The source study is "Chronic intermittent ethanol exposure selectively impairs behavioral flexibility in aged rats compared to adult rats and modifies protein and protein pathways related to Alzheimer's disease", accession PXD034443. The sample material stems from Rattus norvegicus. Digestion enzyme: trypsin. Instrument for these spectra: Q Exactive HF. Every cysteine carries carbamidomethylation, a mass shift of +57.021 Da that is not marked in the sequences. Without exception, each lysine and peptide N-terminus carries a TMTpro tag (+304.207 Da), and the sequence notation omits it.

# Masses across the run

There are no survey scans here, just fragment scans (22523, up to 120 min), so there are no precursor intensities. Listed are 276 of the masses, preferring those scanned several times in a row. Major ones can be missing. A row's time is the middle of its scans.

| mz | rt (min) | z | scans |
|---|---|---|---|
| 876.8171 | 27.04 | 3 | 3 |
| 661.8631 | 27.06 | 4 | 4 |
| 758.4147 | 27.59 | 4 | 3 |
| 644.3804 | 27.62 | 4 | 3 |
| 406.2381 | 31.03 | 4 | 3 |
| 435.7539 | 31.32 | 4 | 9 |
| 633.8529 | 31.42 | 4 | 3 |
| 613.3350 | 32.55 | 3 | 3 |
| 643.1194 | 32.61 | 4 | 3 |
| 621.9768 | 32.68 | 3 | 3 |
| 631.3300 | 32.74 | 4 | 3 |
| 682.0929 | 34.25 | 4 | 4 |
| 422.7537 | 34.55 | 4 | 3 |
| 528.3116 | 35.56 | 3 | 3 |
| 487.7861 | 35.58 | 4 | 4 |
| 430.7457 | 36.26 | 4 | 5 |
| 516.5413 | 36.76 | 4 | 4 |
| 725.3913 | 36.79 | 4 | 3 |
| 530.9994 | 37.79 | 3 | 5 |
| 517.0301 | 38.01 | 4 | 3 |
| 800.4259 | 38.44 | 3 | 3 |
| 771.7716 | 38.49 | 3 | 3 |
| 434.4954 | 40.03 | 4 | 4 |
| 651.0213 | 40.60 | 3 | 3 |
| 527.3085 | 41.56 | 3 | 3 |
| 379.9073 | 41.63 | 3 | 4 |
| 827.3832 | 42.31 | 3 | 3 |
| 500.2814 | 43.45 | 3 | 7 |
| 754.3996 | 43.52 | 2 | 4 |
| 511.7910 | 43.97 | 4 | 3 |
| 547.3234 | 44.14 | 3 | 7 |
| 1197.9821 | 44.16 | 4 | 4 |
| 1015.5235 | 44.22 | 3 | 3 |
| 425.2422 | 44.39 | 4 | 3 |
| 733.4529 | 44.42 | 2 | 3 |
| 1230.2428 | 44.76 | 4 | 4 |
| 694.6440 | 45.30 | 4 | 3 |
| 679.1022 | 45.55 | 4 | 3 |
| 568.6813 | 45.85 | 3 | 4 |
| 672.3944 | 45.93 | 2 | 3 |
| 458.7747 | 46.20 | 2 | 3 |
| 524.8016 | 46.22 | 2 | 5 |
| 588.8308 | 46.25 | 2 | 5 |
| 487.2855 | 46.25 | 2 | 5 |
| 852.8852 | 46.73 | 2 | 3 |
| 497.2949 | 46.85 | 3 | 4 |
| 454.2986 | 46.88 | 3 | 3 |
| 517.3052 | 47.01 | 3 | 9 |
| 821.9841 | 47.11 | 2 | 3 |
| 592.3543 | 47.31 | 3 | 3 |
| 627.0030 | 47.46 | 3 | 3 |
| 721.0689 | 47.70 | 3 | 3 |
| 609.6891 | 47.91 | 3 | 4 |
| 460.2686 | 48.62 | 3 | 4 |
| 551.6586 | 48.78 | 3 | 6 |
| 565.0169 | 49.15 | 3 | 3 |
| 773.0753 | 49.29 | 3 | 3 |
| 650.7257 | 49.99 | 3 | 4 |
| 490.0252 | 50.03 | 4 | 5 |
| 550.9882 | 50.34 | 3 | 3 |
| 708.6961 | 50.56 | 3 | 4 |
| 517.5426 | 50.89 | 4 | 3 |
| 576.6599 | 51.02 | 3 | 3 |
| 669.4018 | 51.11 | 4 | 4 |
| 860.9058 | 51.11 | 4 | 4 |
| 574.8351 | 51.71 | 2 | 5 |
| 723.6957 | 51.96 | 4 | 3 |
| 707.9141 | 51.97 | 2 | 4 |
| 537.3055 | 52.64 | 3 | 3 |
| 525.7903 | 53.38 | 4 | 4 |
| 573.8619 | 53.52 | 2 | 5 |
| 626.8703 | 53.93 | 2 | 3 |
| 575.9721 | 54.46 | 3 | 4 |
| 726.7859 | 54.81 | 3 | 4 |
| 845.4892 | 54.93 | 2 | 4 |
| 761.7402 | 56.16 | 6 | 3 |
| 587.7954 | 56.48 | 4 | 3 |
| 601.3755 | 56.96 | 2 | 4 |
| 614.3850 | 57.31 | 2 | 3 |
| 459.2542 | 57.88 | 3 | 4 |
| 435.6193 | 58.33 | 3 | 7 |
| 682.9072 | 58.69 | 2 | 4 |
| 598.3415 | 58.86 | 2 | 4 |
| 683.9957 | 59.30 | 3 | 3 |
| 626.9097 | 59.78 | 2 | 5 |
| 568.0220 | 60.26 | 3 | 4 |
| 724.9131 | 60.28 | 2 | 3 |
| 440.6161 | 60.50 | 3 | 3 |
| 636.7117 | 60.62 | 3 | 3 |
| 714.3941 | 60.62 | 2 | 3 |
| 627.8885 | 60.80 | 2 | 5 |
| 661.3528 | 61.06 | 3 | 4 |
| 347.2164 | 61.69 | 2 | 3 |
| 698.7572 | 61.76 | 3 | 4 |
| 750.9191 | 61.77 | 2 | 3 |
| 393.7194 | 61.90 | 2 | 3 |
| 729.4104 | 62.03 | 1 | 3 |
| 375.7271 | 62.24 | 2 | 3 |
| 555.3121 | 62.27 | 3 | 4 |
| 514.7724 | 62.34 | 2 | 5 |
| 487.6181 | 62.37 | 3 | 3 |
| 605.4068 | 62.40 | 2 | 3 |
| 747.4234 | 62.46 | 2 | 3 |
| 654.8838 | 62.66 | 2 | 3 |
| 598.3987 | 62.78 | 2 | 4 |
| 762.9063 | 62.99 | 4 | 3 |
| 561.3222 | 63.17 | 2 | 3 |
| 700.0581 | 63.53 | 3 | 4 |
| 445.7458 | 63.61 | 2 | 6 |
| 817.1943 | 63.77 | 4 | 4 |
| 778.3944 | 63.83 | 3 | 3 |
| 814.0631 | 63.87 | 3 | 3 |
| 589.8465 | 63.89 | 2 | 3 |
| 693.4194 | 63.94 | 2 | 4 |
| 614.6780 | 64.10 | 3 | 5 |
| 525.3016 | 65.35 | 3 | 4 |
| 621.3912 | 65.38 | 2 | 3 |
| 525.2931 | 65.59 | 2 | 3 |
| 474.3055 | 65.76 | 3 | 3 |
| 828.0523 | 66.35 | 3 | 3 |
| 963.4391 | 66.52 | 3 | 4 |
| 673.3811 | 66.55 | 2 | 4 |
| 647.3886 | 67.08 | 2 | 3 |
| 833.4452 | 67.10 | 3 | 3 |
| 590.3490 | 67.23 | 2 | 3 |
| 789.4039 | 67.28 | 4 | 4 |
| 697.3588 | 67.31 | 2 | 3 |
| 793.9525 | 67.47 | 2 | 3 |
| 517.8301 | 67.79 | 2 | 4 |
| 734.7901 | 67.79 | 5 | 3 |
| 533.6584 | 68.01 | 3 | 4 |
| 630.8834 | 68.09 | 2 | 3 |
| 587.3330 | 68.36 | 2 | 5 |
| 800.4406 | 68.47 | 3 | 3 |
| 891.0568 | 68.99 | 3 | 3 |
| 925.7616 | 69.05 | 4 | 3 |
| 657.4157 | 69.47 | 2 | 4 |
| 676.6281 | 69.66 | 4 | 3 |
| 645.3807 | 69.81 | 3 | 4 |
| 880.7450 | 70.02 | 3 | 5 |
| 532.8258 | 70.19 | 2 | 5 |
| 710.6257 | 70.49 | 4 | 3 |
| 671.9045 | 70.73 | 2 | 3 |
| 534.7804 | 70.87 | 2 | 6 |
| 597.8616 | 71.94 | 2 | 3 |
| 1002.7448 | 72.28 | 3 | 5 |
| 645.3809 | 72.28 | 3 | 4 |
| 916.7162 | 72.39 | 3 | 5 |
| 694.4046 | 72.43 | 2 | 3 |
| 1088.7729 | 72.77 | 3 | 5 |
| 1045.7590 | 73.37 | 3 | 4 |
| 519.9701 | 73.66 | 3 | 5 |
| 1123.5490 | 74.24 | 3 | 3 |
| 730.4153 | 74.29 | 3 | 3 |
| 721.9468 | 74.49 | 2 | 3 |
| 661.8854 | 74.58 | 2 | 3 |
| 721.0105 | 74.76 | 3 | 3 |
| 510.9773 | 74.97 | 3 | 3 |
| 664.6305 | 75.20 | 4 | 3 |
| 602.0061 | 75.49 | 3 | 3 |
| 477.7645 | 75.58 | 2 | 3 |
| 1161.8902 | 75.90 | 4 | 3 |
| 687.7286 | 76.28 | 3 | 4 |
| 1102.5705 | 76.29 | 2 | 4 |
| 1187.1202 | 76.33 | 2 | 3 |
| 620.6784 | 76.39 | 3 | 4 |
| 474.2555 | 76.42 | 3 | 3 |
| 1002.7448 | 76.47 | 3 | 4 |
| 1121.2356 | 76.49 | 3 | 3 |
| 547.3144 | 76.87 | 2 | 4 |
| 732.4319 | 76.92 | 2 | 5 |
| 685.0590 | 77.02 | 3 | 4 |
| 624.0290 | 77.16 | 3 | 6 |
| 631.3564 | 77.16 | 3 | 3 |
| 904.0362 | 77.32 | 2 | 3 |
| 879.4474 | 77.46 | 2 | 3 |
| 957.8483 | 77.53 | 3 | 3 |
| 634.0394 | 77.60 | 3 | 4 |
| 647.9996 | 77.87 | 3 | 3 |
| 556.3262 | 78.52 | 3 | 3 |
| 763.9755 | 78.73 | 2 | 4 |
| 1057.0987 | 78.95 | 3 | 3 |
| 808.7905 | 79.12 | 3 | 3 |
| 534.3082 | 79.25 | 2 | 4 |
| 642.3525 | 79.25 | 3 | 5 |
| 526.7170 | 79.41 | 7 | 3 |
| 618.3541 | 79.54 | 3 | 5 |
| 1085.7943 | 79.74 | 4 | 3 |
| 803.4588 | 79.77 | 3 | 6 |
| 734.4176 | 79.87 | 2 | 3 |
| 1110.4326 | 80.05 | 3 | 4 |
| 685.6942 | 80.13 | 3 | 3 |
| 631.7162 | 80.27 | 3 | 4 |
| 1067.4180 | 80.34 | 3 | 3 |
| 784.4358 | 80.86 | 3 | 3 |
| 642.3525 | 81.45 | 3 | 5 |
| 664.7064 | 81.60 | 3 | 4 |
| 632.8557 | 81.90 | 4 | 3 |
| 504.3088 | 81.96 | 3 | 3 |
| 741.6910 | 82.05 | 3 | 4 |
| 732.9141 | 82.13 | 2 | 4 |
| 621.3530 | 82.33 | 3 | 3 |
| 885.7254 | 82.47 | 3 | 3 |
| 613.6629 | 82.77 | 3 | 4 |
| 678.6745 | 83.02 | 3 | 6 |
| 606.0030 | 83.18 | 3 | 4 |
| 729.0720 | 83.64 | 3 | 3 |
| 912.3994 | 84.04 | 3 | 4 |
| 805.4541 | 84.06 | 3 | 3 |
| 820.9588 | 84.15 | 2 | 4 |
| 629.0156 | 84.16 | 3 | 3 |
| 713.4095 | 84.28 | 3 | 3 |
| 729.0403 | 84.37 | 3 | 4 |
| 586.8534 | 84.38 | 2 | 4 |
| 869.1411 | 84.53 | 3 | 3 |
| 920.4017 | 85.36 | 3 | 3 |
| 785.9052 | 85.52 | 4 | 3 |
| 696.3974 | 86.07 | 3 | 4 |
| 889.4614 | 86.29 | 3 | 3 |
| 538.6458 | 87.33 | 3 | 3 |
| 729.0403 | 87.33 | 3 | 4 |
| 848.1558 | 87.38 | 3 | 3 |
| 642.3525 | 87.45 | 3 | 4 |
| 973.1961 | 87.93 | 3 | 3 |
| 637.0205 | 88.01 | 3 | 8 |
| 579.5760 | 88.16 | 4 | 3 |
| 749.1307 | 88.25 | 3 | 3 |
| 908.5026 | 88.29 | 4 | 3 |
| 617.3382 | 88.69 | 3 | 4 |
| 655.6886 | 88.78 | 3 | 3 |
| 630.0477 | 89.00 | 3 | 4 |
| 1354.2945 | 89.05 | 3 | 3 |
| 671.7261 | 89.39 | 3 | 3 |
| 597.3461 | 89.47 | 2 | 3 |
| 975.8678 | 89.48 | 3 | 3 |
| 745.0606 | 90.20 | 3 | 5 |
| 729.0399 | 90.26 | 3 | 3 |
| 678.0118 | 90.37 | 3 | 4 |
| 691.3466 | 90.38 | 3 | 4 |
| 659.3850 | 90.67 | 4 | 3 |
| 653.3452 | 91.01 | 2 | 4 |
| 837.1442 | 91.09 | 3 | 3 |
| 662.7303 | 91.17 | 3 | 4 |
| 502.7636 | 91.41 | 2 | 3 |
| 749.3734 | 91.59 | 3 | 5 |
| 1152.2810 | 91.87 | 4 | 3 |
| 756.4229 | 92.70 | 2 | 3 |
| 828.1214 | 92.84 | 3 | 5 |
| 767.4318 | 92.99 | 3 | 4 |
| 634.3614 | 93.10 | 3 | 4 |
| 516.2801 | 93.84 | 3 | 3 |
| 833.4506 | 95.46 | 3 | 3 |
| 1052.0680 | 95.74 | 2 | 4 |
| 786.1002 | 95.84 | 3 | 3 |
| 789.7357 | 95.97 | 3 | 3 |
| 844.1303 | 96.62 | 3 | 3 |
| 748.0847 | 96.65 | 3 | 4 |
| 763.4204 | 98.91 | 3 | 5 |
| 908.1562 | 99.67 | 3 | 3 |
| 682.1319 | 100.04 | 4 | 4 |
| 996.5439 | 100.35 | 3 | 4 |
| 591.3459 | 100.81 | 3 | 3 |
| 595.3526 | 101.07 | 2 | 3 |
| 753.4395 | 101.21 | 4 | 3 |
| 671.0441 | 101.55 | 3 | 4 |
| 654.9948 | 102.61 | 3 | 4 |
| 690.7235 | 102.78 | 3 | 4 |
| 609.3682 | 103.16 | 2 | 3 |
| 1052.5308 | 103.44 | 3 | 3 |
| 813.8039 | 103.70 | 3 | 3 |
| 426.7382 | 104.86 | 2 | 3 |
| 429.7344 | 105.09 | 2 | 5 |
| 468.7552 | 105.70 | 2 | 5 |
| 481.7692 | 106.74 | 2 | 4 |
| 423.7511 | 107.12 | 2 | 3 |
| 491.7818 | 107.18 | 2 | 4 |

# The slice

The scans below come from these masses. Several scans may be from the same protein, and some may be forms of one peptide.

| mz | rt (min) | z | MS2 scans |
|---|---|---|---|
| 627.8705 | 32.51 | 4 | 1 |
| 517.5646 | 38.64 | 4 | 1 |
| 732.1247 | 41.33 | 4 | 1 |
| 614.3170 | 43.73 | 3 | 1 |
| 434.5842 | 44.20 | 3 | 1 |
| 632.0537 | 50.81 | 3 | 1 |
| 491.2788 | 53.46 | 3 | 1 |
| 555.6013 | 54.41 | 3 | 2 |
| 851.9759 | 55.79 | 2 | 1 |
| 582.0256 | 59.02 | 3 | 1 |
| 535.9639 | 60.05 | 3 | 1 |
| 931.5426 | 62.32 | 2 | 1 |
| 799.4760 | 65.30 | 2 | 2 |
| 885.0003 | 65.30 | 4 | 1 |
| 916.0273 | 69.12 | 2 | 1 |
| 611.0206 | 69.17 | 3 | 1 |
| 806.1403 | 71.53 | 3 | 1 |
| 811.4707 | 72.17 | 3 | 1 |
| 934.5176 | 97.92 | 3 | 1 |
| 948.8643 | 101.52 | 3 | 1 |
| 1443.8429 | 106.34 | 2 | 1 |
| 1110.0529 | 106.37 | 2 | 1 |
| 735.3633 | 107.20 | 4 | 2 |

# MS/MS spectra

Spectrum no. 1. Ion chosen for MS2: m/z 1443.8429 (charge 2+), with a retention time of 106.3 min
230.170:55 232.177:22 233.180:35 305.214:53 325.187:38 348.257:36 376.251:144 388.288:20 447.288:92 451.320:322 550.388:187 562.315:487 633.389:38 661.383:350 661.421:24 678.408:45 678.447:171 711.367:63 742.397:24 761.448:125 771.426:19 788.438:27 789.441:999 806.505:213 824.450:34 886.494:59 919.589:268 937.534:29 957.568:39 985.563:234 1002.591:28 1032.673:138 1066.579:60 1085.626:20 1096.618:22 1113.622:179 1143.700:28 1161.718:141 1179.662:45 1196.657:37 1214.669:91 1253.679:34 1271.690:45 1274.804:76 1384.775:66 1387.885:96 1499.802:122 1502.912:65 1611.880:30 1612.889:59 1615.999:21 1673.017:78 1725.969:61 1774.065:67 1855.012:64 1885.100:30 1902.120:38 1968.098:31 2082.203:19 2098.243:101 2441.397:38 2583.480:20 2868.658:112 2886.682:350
Rank 1: AADVQPVQTGLDLLEILQQVK (prob. 0.99)
Source protein: 2',3'-cyclic-nucleotide 3'-phosphodiesterase (Cnp, P13233)
Labelled peaks: y1 +K (451.320), y2 +V (550.388), y3 +Q (678.447), y4 +Q (806.505), y5 +L (919.589), y6 +I (1032.673), y7 +E (1161.718), y8 +L (1274.804), y9 +L (1387.885), y10 +D (1502.912), y11 +L (1615.999), y12 +G (1673.017), y13 +T (1774.065), y14 +Q (1902.120), y16 +PV (2098.243), b1 +A (376.251), b2 +A (447.288), b3 +D (562.315), b4 +V (661.383), b5 +Q (789.441), b6 +P (886.494), b7 +V (985.563), b8 +Q (1113.622), b9 +T (1214.669), b10 +G (1271.690), b11 +L (1384.775), b12 +D (1499.802), b13 +L (1612.889), b14 +L (1725.969), b15 +E (1855.012), b16 +I (1968.098), y3-17 (661.421), y7-18 (1143.700), y14-17 (1885.100), b5-18 (771.426), b9-18 (1196.657), b10-18 (1253.679), a1 (348.257), a4 (633.389), a5 (761.448), a7 (957.568), a8 (1085.626), precursor (2886.682), int VQP (325.187), tag ion (305.214)

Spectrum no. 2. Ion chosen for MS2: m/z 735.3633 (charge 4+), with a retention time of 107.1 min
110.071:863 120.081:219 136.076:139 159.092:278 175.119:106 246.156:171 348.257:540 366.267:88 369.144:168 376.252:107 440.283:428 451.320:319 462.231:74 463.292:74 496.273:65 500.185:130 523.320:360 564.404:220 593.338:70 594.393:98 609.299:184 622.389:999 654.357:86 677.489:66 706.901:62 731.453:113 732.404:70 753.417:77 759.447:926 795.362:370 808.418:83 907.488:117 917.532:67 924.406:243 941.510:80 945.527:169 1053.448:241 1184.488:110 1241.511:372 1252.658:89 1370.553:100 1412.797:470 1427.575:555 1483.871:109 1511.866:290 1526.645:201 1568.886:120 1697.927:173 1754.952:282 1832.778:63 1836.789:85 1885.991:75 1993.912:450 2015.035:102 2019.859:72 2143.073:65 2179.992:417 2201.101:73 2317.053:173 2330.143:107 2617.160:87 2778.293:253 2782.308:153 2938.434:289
Rank 1: no peptide assigned

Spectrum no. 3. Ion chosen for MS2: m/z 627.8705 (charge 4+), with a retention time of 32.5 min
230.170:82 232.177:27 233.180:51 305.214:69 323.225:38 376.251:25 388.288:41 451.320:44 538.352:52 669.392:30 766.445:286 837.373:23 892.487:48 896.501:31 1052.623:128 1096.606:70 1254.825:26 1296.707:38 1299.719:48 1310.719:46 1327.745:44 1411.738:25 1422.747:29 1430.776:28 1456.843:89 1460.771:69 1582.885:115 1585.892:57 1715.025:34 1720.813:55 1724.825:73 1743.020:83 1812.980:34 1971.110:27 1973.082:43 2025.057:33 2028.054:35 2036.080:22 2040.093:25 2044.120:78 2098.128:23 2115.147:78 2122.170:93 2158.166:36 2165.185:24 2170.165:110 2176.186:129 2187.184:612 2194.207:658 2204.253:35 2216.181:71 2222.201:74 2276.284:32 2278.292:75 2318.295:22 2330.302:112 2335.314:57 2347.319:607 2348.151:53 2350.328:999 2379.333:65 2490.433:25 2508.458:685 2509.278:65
Rank 1: AKEDSGNKPMSK (prob. 0.90)
Source protein: Survival of motor neuron-related-splicing factor 30 (Smndc1, Q4QQU6)
Labelled peaks: y1 +K (451.320), y2 +S (538.352), y3 +M (669.392), y4 +P (766.445), y8 (1456.843), b1 +A (376.251), b4 +KED (1052.623), b7 +SGN (1310.719), b8 +K (1743.020), b10 +PM (1971.110), a8 (1715.025), precursor (2508.458), tag ion (305.214)

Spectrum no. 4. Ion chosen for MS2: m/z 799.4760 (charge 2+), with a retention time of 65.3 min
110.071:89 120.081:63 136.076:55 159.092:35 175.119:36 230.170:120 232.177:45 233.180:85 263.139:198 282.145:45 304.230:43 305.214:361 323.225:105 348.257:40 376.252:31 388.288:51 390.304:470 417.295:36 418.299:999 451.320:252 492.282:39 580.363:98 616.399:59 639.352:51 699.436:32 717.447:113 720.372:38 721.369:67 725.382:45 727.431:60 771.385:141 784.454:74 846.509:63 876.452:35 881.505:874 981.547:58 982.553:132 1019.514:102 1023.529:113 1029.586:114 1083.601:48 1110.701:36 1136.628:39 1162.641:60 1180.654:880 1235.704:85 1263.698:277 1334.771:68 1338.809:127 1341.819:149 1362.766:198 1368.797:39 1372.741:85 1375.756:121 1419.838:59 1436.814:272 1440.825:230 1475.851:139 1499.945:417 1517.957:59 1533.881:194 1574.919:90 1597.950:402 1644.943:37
Rank 1: IPTTPGFEK (prob. 0.99)
Source protein: protein-ribulosamine 3-kinase (Fn3krp, F7F739)
Labelled peaks: y1 +K (451.320), y2 +E (580.363), y3 +F (727.431), y4 +G (784.454), y5 +P (881.505), y6 +T (982.553), y7 +T (1083.601), y8 +P (1180.654), b1 +I (418.299), b3 +PT (616.399), b4 +T (717.447), y8-18 (1162.641), b4-18 (699.436), a1 (390.304), precursor (1597.950), imm(F) (120.081), tag ion (305.214)

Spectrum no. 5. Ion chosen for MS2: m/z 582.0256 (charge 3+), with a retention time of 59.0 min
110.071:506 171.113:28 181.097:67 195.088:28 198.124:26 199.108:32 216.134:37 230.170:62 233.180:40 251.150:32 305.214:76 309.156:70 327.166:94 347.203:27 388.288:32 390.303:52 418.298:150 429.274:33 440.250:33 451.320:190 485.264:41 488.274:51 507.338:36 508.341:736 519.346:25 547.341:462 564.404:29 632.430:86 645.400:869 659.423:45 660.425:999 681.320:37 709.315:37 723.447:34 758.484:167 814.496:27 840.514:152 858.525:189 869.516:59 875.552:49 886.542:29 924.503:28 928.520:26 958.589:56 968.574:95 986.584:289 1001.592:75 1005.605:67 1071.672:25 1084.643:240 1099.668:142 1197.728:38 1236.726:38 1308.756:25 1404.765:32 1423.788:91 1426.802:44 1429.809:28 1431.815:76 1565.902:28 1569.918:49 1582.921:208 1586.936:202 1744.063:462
Rank 1: IELPTQLHGK (prob. 0.99)
Source protein: Dedicator of cytokinesis 10 (Dock10, A0ABK0KZN9)
Labelled peaks: y1 +K (451.320), y2 +G (508.341), y3 +H (645.400), y4 +L (758.484), y5 +Q (886.542), y7 +PT (1084.643), y8 +L (1197.728), b1 +I (418.298), b2 +E (547.341), b3 +L (660.425), b5 +PT (858.525), b6 +Q (986.584), b7 +L (1099.668), b8 +H (1236.726), y5-17 (869.516), y9-18 (1308.756), b5-18 (840.514), b6-18 (968.574), a1 (390.303), a2 (519.346), a3 (632.430), a6 (958.589), a7 (1071.672), precursor (1744.063), int PT-28 (171.113), int PT-18 (181.097), int HG (195.088), int PT (199.108), int LH (251.150), int PTQ-18 (309.156), int PTQ (327.166), int LPTQ (440.250), imm(H) (110.071), tag ion (305.214)

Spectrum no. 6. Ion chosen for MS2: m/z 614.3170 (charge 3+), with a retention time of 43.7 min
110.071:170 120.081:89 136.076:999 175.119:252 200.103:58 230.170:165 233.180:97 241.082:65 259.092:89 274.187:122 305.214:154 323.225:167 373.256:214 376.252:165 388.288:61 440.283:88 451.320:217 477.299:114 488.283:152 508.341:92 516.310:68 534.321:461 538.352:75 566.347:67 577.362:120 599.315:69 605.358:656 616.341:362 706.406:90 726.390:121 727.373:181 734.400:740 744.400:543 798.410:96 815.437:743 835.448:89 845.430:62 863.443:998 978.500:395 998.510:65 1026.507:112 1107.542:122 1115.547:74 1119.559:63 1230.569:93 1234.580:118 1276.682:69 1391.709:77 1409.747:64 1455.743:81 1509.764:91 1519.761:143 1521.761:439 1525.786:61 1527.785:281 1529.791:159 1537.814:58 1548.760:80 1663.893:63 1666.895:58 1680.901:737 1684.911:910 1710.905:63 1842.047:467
Rank 1: ATGAEEYAQQDVVR (prob. 0.99)
Source protein: 2',3'-cyclic-nucleotide 3'-phosphodiesterase (Cnp, P13233)
Labelled peaks: y1 +R (175.119), y2 +V (274.187), y3 +V (373.256), y4 +D (488.283), y5 +Q (616.341), y6 +Q (744.400), y7 +A (815.437), y8 +Y (978.500), y9 +E (1107.542), b1 +A (376.252), b2 +T (477.299), b3 +G (534.321), b4 +A (605.358), b5 +E (734.400), b6 +E (863.443), b7 +Y (1026.507), y5-17 (599.315), y6-18 (726.390), y6-17 (727.373), y7-17 (798.410), b3-18 (516.310), b6-18 (845.430), a4 (577.362), a5 (706.406), a6 (835.448), a7 (998.510), int AQ (200.103), int EE-18 (241.082), int EE (259.092), imm(Y) (136.076), tag ion (305.214)

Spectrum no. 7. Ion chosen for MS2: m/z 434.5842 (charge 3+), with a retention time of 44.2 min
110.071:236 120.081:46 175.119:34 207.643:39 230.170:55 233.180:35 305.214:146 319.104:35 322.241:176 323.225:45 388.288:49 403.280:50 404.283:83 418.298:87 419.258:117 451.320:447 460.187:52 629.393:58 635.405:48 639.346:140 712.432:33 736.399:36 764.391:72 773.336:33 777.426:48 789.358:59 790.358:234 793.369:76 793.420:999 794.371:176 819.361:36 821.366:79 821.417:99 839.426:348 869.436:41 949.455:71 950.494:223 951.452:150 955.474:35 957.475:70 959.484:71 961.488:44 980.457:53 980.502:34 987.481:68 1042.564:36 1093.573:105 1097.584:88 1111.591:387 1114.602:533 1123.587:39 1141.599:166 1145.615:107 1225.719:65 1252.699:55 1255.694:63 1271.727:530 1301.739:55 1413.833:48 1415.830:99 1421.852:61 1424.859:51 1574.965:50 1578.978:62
Rank 1: no peptide assigned

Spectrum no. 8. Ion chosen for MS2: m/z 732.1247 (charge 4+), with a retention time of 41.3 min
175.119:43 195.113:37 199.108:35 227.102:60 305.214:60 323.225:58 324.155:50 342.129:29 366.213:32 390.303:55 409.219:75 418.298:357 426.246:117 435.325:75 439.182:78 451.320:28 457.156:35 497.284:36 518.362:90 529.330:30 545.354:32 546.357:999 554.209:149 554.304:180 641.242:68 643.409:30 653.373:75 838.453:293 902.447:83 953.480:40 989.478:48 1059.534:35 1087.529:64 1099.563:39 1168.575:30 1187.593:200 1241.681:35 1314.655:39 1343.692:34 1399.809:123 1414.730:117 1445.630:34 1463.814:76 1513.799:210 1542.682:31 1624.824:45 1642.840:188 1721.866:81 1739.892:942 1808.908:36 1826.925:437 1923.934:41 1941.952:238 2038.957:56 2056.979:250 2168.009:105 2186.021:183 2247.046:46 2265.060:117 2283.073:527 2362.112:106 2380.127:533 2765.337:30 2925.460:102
Rank 1: LQPPEDDSPEVARPHN[+0.9840]GQVGAPPGR (prob. 0.99)
Source protein: Protein phosphatase 1 regulatory subunit 16A (Ppp1r16a, A6HSC4)
Labelled peaks: y1 +R (175.119), y4 +PPG (426.246), y5 +A (497.284), y6 +G (554.304), y7 +V (653.373), y9 +GQ (838.453), y10 +N[+0.9840] (953.480), y12 +PH (1187.593), y13 +R (1343.692), y14 +A (1414.730), y15 +V (1513.799), y16 +E (1642.840), y17 +P (1739.892), y18 +S (1826.925), y19 +D (1941.952), y20 +D (2056.979), y21 +E (2186.021), y22 +P (2283.073), y23 +P (2380.127), b1 +L (418.298), b2 +Q (546.357), b3 +P (643.409), b7 (1099.563), y4-17 (409.219), y16-18 (1624.824), y18-18 (1808.908), y19-18 (1923.934), y20-18 (2038.957), y21-18 (2168.009), y22-18 (2265.060), y23-18 (2362.112), b2-17 (529.330), b8-18 (1168.575), b13-17 (1721.866), a1 (390.303), a2 (518.362), precursor (2925.460), int PP (195.113), int PE-28 (199.108), int PE (227.102), int PPE (324.155), int PED (342.129), int PPED (439.182), int PEDD (457.156), int PPEDD (554.209), int PPEDDS (641.242), tag ion (305.214)

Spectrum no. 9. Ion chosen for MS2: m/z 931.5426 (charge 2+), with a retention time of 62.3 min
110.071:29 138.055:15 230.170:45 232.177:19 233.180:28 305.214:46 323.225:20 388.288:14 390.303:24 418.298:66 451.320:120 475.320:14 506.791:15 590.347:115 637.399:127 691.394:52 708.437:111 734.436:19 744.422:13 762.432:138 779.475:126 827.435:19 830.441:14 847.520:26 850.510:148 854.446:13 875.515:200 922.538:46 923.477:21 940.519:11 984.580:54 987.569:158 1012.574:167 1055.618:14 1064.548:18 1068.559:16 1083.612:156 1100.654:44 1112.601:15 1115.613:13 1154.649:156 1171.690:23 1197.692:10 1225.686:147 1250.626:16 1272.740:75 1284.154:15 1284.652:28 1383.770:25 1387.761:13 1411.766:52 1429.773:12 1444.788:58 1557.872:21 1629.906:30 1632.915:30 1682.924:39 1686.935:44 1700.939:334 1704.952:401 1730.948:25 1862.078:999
Rank 1: LGDTALHAAAWK (prob. 0.99)
Source protein: Osteoclast-stimulating factor 1 (Ostf1, Q6P686)
Labelled peaks: y1 +K (451.320), y2 +W (637.399), y3 +A (708.437), y4 +A (779.475), y5 +A (850.510), y6 +H (987.569), y7 +L (1100.654), y8 +A (1171.690), y9 +T (1272.740), y10 +D (1387.761), y11 +G (1444.788), b1 +L (418.298), b2 +G (475.320), b3 +D (590.347), b4 +T (691.394), b5 +A (762.432), b6 +L (875.515), b7 +H (1012.574), b7^2 (506.791), b8 +A (1083.612), b9 +A (1154.649), b10 +A (1225.686), b11 +W (1411.766), b5-18 (744.422), a1 (390.303), a5 (734.436), a6 (847.520), a7 (984.580), a8 (1055.618), a10 (1197.692), a11 (1383.770), precursor-18^2 (922.538), precursor (1862.078), imm(H) (110.071), tag ion (305.214)

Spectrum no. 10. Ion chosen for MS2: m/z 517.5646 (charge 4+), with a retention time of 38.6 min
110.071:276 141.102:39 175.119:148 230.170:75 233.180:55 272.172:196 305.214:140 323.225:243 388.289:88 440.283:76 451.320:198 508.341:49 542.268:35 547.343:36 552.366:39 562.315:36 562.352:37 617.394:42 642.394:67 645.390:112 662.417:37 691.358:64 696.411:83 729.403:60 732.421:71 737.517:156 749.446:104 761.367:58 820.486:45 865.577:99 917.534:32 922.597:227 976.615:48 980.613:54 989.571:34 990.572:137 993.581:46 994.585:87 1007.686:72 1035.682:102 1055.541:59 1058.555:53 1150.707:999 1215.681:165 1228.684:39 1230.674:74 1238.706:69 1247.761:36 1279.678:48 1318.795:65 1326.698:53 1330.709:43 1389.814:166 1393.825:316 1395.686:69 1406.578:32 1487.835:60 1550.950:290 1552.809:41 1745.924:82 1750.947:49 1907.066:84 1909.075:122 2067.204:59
Rank 1: KQGLDPASQT[-18.0106]K (prob. 0.45) / KQGLDPAS[-18.0106]QTK (prob. 0.20)
Source protein: Kinesin light chain (Klc2, A0A8I5Y868), if the peptide is right
Labelled peaks under the best match: y1 +K (451.320), y3 +QT[-18.0106] (662.417), y4 +S (749.446), y5 +A (820.486), y6 +P (917.534), b1 +K (737.517), b2 +Q (865.577), b3 +G (922.597), b4 +L (1035.682), b5 +D (1150.707), b6 +P (1247.761), b7 +A (1318.795), y3-17 (645.390), y4-17 (732.421), a4 (1007.686), tag ion (305.214)

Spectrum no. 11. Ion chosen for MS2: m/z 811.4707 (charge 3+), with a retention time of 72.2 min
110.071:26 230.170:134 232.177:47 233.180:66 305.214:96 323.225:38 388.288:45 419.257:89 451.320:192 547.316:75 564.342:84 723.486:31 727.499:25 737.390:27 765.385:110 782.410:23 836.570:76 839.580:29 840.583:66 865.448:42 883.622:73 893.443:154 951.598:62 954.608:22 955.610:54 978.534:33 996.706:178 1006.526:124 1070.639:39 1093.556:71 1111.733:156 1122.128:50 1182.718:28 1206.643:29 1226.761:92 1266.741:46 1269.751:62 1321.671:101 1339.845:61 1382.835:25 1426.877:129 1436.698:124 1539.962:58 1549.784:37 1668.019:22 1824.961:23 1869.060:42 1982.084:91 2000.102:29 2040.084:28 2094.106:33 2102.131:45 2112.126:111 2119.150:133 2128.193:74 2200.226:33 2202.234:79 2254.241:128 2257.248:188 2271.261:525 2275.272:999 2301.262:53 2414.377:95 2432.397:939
Rank 1: NQW[+31.9898]QLSLDDLKK (prob. 0.90)
Source protein: 2',3'-cyclic-nucleotide 3'-phosphodiesterase (Cnp, P13233)
Labelled peaks: y1 +K (451.320), y2 +K (883.622), y3 +L (996.706), y4 +D (1111.733), y5 +D (1226.761), y6 +L (1339.845), y7 +S (1426.877), y8 +L (1539.962), y9 +Q (1668.019), b1 +N (419.257), b2 +Q (547.316), b3 +W[+31.9898] (765.385), b4 +Q (893.443), b5 +L (1006.526), b6 +S (1093.556), b7 +L (1206.643), b8 +D (1321.671), b9 +D (1436.698), b10 +L (1549.784), b11 +K (1982.084), y10-17 (1869.060), a3 (737.390), a4 (865.448), a5 (978.534), precursor (2432.397), tag ion (305.214)

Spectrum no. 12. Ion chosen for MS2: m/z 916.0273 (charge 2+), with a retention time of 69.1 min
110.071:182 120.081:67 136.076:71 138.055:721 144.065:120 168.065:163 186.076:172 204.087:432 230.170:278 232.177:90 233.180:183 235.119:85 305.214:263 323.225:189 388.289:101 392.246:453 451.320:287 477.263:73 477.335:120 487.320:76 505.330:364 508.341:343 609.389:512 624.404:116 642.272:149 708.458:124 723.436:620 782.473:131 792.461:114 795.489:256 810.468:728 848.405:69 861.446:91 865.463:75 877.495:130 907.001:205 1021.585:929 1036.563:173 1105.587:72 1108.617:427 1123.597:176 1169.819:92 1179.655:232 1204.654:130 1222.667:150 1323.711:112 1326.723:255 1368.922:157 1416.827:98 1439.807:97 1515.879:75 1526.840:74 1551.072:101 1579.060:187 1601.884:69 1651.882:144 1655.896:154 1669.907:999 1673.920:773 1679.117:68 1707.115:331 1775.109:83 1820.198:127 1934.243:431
Rank 1: SIFASPESVTGK (prob. 0.99)
Source protein: Survival of motor neuron-related-splicing factor 30 (Smndc1, Q4QQU6)
Labelled peaks: y1 +K (451.320), y2 +G (508.341), y3 +T (609.389), y4 +V (708.458), y5 +S (795.489), y7 +PE (1021.585), y8 +S (1108.617), y9 +A (1179.655), y10 +F (1326.723), y11 +I (1439.807), b1 +S (392.246), b2 +I (505.330), b4 +FA (723.436), b5 +S (810.468), b7 +PE (1036.563), b8 +S (1123.597), b9 +V (1222.667), b10 +T (1323.711), b2-18 (487.320), b5-18 (792.461), b8-18 (1105.587), b9-18 (1204.654), a2 (477.335), a3 (624.404), a5 (782.473), imm(F) (120.081), tag ion (305.214)

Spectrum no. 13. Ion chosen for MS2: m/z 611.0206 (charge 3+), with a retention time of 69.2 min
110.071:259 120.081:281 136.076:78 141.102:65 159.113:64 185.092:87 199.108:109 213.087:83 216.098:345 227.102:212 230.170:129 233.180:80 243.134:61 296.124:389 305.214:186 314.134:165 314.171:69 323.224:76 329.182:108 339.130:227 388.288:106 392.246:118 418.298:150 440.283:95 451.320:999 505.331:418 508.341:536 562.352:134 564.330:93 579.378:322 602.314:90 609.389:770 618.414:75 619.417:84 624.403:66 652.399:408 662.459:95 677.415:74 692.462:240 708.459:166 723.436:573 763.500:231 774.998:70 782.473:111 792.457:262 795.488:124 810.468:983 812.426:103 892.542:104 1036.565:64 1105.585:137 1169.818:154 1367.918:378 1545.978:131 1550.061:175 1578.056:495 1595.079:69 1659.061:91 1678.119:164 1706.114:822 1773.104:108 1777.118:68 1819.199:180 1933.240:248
The same neutral mass as scan 12, at another charge and at about the same time. The peaks in common include that scan's b4, b5, b7, y1, y2, y3, y4 and y5.
Rank 1: SIFASPESVTGK (prob. 0.99)
Source protein: Survival of motor neuron-related-splicing factor 30 (Smndc1, Q4QQU6)
Labelled peaks: y1 +K (451.320), y2 +G (508.341), y3 +T (609.389), y4 +V (708.459), y5 +S (795.488), b1 +S (392.246), b2 +I (505.331), b3 +F (652.399), b4 +A (723.436), b5 +S (810.468), b7 +PE (1036.565), b5-18 (792.457), b8-18 (1105.585), a3 (624.403), a5 (782.473), int SP (185.092), int PE-28 (199.108), int PE (227.102), int SPE-18 (296.124), int SPE (314.134), imm(F) (120.081), tag ion (305.214)

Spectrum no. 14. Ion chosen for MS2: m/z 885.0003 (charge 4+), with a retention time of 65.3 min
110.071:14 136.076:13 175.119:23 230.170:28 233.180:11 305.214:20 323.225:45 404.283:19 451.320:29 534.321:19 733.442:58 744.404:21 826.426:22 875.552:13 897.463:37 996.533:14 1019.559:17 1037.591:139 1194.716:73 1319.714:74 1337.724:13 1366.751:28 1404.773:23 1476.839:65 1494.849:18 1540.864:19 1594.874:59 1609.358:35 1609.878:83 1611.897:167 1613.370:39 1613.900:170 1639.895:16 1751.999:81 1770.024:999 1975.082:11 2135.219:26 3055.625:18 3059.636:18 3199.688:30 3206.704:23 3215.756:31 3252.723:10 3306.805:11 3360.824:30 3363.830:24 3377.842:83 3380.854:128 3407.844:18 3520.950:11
Rank 1: VTLDYRPVIDKTLNEADCATVPPAIR at M+1 (prob. 0.55)
Source protein: Succinate dehydrogenase [ubiquinone] flavoprotein subunit, mitochondrial (Sdha, Q920L2), if the peptide is right
Labelled peaks: y1 +R (175.119), b1 +V (404.283), b4 +TLD (733.442), b10 (1476.839), imm(Y) (136.076), tag ion (305.214)

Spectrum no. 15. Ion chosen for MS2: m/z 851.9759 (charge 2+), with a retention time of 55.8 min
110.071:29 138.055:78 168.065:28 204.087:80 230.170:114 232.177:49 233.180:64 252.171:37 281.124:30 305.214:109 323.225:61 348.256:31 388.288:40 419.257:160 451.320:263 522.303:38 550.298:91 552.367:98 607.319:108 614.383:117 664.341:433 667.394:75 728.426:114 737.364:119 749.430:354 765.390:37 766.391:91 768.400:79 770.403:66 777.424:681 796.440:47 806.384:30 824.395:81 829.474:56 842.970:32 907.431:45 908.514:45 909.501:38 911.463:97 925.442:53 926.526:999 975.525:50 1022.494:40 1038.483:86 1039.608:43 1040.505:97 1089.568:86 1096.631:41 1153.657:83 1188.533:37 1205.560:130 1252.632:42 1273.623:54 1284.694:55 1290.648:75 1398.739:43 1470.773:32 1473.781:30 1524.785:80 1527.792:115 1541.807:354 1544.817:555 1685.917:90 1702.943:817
Rank 1: NMGGIPTNYK (prob. 0.99)
Source protein: Succinate dehydrogenase [ubiquinone] flavoprotein subunit, mitochondrial (Sdha, Q920L2)
Labelled peaks: y1 +K (451.320), y2 +Y (614.383), y3 +N (728.426), y4 +T (829.474), y5 +P (926.526), y6 +I (1039.608), y7 +G (1096.631), y8 +G (1153.657), y9 +M (1284.694), b1 +N (419.257), b2 +M (550.298), b3 +G (607.319), b4 +G (664.341), b5 +I (777.424), b7 +PT (975.525), b8 +N (1089.568), b9 +Y (1252.632), y5-18 (908.514), y5-17 (909.501), a2 (522.303), a5 (749.430), precursor-18^2 (842.970), precursor (1702.943), tag ion (305.214)

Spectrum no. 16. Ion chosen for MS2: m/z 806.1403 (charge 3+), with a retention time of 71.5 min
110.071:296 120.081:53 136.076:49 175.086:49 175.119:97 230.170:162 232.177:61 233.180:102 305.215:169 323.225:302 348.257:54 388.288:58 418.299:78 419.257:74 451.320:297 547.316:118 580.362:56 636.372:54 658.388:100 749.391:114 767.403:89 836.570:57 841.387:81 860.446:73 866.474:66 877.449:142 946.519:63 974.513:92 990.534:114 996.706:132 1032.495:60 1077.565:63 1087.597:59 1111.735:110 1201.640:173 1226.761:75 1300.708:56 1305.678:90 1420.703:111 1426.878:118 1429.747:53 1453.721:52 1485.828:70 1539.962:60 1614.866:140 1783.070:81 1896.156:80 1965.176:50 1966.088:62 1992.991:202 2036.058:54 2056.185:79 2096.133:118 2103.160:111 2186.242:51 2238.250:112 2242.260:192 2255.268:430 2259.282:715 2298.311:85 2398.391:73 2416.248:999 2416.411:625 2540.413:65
Relative to scan 11, the neutral mass is about 15.99 Da lighter. Shared peaks include scan 11's b1, b2, y1, y3, y4, y5, y7 and y8. Shifted by that mass: that scan's b3 to 749.391, b4 to 877.449, b5 to 990.534, b6 to 1077.565, b8 to 1305.678.
Rank 1: NQW[+15.9949]QLSLDDLKK (prob. 0.90)
Source protein: 2',3'-cyclic-nucleotide 3'-phosphodiesterase (Cnp, P13233)
Labelled peaks: y1 +K (451.320), y3 +LK (996.706), y4 +D (1111.735), y5 +D (1226.761), y7 +SL (1426.878), y8 +L (1539.962), b1 +N (419.257), b2 +Q (547.316), b3 +W[+15.9949] (749.391), b4 +Q (877.449), b5 +L (990.534), b6 +S (1077.565), b8 +LD (1305.678), b9 +D (1420.703), b11 +LK (1966.088), precursor (2416.411), tag ion (305.215)

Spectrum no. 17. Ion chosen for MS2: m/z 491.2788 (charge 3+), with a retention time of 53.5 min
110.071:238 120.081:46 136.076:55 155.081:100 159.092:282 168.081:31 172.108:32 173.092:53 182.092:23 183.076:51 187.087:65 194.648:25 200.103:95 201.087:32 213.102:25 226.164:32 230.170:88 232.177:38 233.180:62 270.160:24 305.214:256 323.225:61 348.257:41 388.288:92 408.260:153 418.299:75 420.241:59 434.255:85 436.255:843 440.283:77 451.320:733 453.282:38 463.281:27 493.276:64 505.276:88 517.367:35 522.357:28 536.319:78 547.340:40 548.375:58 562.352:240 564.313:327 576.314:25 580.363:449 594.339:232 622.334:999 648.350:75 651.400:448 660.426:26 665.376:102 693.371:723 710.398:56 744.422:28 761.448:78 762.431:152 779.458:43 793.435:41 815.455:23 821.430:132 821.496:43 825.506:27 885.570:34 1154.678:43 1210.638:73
Rank 1: MWAQAEK (prob. 0.99)
Source protein: Protein phosphatase 1 regulatory subunit 16A (Ppp1r16a, A6HSC4)
Labelled peaks: y1 +K (451.320), y1^2 (226.164), y2 +E (580.363), y3 +A (651.400), y4 +Q (779.458), b1 +M (436.255), b2 +W (622.334), b3 +A (693.371), b4 +Q (821.430), y2-18 (562.352), y4-18 (761.448), y4-17 (762.431), a1 (408.260), a2 (594.339), a3 (665.376), a4 (793.435), int AQ-28 (172.108), int AE-28 (173.092), int AE-18 (183.076), int AQ (200.103), int AE (201.087), imm(W) (159.092), tag ion (305.214)

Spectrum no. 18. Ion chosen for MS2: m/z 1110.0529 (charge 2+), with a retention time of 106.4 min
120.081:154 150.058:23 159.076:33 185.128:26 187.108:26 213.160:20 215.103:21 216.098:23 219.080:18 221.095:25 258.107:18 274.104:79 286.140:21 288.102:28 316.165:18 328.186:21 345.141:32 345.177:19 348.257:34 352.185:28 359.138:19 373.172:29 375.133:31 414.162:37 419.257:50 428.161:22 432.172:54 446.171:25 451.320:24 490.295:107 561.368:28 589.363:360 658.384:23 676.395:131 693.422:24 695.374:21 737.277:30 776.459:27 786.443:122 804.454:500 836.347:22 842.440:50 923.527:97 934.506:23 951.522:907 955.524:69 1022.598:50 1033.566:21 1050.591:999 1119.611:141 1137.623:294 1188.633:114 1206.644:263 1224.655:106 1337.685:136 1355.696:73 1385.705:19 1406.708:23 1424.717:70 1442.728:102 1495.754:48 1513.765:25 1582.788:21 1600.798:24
Rank 1: no confident match

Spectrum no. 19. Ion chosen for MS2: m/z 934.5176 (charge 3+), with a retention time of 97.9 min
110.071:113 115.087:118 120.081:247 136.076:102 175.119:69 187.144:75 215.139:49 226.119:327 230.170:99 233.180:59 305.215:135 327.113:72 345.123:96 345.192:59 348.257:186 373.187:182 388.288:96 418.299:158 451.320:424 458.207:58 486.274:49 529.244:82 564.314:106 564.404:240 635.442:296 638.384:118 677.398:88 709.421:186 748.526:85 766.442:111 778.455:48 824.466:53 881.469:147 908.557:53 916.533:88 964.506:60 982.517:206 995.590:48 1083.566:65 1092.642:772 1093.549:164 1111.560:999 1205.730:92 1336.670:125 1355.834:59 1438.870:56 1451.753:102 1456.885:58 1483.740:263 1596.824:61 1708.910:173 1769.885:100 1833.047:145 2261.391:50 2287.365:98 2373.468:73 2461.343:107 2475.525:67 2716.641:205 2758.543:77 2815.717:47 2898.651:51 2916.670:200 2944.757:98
Rank 1: LGYAGN[+0.9840]TEPQFIIPSCIAIK (prob. 0.99)
Source protein: Actin-related protein 3 (Actr3, Q4V7C7)
Labelled peaks: y1 +K (451.320), y2 +I (564.404), y3 +A (635.442), y4 +I (748.526), y5 +C (908.557), y6 +S (995.590), y7 +P (1092.642), y8 +I (1205.730), b1 +L (418.299), b3 +GY (638.384), b4 +A (709.421), b5 +G (766.442), b6 +N[+0.9840] (881.469), b7 +T (982.517), b8 +E (1111.560), b10 +PQ (1336.670), b11 +F (1483.740), b12 +I (1596.824), b7-18 (964.506), b8-18 (1093.549), a8 (1083.566), int PQ (226.119), int PSC-18 (327.113), int PSC (345.123), int PQF (373.187), int IPSC (458.207), int PQFI (486.274), int PSCIA (529.244), imm(F) (120.081), imm(Y) (136.076), tag ion (305.215)

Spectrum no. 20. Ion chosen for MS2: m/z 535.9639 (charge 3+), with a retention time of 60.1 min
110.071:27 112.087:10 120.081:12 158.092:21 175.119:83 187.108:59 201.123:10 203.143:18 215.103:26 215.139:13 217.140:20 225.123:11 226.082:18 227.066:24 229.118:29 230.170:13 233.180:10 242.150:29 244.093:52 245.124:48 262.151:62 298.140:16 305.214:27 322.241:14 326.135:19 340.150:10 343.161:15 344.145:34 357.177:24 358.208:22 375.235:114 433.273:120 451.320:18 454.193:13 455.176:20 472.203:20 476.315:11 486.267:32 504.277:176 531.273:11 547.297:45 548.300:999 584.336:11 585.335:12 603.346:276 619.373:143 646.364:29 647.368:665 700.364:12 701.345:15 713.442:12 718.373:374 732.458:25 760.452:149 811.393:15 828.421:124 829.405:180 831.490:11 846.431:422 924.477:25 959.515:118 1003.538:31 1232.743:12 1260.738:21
Rank 1: QDVIQDVEISR (prob. 0.99)
Source protein: MAP kinase-activating death domain protein (Madd, O08873)
Labelled peaks: y1 +R (175.119), y2 +S (262.151), y3 +I (375.235), y4 +E (504.277), y5 +V (603.346), y6 +D (718.373), y7 +Q (846.431), y8 +I (959.515), b1 +Q (433.273), b2 +D (548.300), b3 +V (647.368), b4 +I (760.452), b6 +QD (1003.538), y1-17 (158.092), y2-17 (245.124), y3-17 (358.208), y4-18 (486.267), y5-18 (585.335), y6-18 (700.364), y6-17 (701.345), y7-18 (828.421), y7-17 (829.405), b2-17 (531.273), a3 (619.373), a4 (732.458), int DV-28 (187.108), int IS (201.123), int DV (215.103), int VE (229.118), int IQ (242.150), int QD (244.093), int DVE-18 (326.135), int QDV (343.161), int DVE (344.145), int IQD (357.177), int QDVE (472.203), imm(R-17) (112.087), tag ion (305.214)

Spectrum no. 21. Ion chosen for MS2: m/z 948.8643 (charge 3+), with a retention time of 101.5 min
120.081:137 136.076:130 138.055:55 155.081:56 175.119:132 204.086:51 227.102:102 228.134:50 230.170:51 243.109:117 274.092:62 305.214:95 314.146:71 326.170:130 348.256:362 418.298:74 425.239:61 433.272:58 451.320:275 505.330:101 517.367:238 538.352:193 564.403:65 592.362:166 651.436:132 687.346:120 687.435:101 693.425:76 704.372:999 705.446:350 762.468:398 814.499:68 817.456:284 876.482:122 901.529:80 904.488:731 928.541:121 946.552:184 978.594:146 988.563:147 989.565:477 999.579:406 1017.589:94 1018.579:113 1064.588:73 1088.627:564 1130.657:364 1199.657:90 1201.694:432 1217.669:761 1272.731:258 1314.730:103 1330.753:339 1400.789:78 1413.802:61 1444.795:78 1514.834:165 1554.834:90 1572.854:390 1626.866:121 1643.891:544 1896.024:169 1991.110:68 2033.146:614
Rank 1: SLSLGPSAAEINQAALLSIPGFVER (prob. 0.99)
Source protein: Transient receptor potential cation channel, subfamily C, member 4 associated protein (Trpc4ap, A6KI52)
Labelled peaks: y1 +R (175.119), y6 (704.372), y7 +I (817.456), y8 +S (904.488), y10 +LL (1130.657), y11 +A (1201.694), y12 +A (1272.731), y13 +Q (1400.789), y14 +N (1514.834), b2 +SL (505.330), b3 +S (592.362), b4 +L (705.446), b5 +G (762.468), b7 +PS (946.552), b8 +A (1017.589), b9 +A (1088.627), b10 +E (1217.669), b11 +I (1330.753), b12 +N (1444.795), b13 +Q (1572.854), b14 +A (1643.891), y6-17 (687.346), b4-18 (687.435), b7-18 (928.541), b8-18 (999.579), b10-18 (1199.657), b13-18 (1554.834), b14-17 (1626.866), int GP (155.081), int IN (228.134), int NQ (243.109), int NQA (314.146), imm(F) (120.081), tag ion (305.214)

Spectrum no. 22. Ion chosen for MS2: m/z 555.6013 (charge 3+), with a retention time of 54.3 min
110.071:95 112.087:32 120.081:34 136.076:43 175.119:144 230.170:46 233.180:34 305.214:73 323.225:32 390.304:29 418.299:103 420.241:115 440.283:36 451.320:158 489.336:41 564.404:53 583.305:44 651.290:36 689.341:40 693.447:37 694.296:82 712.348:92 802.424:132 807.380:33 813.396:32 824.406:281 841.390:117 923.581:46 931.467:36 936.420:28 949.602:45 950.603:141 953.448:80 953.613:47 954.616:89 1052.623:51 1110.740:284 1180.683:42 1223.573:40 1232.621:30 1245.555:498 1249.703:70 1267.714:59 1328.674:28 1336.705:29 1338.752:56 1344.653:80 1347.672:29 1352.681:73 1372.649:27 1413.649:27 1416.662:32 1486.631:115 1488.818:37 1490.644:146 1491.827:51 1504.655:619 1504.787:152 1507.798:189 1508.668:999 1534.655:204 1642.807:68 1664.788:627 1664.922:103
Rank 1: DYEEIGPSICR, carrying a sodium ion in place of a proton (+21.982 Da) at an undetermined site (prob. 0.90)
Source protein: Actin-related protein 3 (Actr3, Q4V7C7)
Labelled peaks: y1 +R (175.119), y6 (689.341), y7 +I (802.424), y8 +E[+21.9819] (953.448), y10 +YE (1245.555), b1 +D (420.241), b2 +Y (583.305), b3 +E (712.348), y8-17 (936.420), precursor (1664.788), imm(R-17) (112.087), imm(Y) (136.076), tag ion (305.214)

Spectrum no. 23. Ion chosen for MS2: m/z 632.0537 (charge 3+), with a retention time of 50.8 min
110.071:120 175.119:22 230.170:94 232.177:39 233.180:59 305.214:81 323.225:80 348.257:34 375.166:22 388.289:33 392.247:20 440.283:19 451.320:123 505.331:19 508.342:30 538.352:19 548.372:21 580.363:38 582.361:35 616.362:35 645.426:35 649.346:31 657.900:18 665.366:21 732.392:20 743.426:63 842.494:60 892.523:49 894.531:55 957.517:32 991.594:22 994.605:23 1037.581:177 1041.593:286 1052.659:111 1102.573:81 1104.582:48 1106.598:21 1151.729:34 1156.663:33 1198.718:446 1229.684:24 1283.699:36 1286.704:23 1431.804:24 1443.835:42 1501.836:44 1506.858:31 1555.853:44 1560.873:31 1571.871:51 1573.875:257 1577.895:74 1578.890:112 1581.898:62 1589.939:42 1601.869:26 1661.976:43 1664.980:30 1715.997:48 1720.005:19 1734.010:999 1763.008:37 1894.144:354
Rank 1: SLKDVYEK (prob. 0.90)
Source protein: Ankyrin repeat and MYND domain containing 2 (Ankmy2, A0ABK0LW01)
Labelled peaks: y1 +K (451.320), y2 +E (580.363), y3 +Y (743.426), y4 +V (842.494), y5 +D (957.517), b1 +S (392.247), b2 +L (505.331), b4 +KD (1052.659), b5 +V (1151.729), b6^2 +Y (657.900), b7 +E (1443.835), precursor (1894.144), tag ion (305.214)

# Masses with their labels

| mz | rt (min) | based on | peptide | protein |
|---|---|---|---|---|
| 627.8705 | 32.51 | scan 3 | AKEDSGNKPMSK | Smndc1 |
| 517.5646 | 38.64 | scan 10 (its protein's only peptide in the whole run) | KQGLDPASQT[-18.0106]K (only a guess) | Klc2, if the peptide is right (rests on one peptide) |
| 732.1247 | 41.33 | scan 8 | LQPPEDDSPEVARPHN[+0.9840]GQVGAPPGR | Ppp1r16a |
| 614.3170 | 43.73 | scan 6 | ATGAEEYAQQDVVR | Cnp |
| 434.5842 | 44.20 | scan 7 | no label | - |
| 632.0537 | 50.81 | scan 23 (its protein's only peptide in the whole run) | SLKDVYEK | Ankmy2 (rests on one peptide) |
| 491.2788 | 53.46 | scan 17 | MWAQAEK | Ppp1r16a |
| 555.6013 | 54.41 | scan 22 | DYEEIGPSICR, carrying a sodium ion in place of a proton (+21.982 Da) at an undetermined site | Actr3 |
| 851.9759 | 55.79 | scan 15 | NMGGIPTNYK | Sdha |
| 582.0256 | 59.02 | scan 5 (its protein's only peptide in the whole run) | IELPTQLHGK | Dock10 (rests on one peptide) |
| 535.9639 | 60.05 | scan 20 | QDVIQDVEISR | Madd |
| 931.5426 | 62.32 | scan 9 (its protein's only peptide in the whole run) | LGDTALHAAAWK | Ostf1 (rests on one peptide) |
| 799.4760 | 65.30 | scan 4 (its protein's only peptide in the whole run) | IPTTPGFEK | Fn3krp (rests on one peptide) |
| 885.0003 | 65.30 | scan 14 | VTLDYRPVIDKTLNEADCATVPPAIR at M+1 (uncertain) | Sdha, if the peptide is right |
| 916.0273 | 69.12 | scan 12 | SIFASPESVTGK | Smndc1 |
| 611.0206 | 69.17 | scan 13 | SIFASPESVTGK | Smndc1 |
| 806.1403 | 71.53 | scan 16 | NQW[+15.9949]QLSLDDLKK | Cnp |
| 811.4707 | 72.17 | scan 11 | NQW[+31.9898]QLSLDDLKK | Cnp |
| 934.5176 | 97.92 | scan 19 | LGYAGN[+0.9840]TEPQFIIPSCIAIK | Actr3 |
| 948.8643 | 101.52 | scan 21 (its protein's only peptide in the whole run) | SLSLGPSAAEINQAALLSIPGFVER | Trpc4ap (rests on one peptide) |
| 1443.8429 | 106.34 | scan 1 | AADVQPVQTGLDLLEILQQVK | Cnp |
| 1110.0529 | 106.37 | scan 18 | no label | - |
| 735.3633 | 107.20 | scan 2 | no label | - |

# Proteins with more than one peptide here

- Scans 1, 6, 11 and 16: 3 peptides of 2',3'-cyclic-nucleotide 3'-phosphodiesterase (Cnp, P13233). These scans cover residues 164-175, 261-274 and 335-355 of its 420 residues.
- Scans 3, 12 and 13: 2 peptides of Survival of motor neuron-related-splicing factor 30 (Smndc1, Q4QQU6). These scans cover residues 131-142 and 197-208 of its 238 residues.
- Scans 8 and 17: 2 peptides of Protein phosphatase 1 regulatory subunit 16A (Ppp1r16a, A6HSC4). These scans cover residues 36-42 and 397-421 of its 525 residues.
- Scans 19 and 22: 2 peptides of Actin-related protein 3 (Actr3, Q4V7C7). These scans cover residues 19-38 and 399-409 of its 418 residues.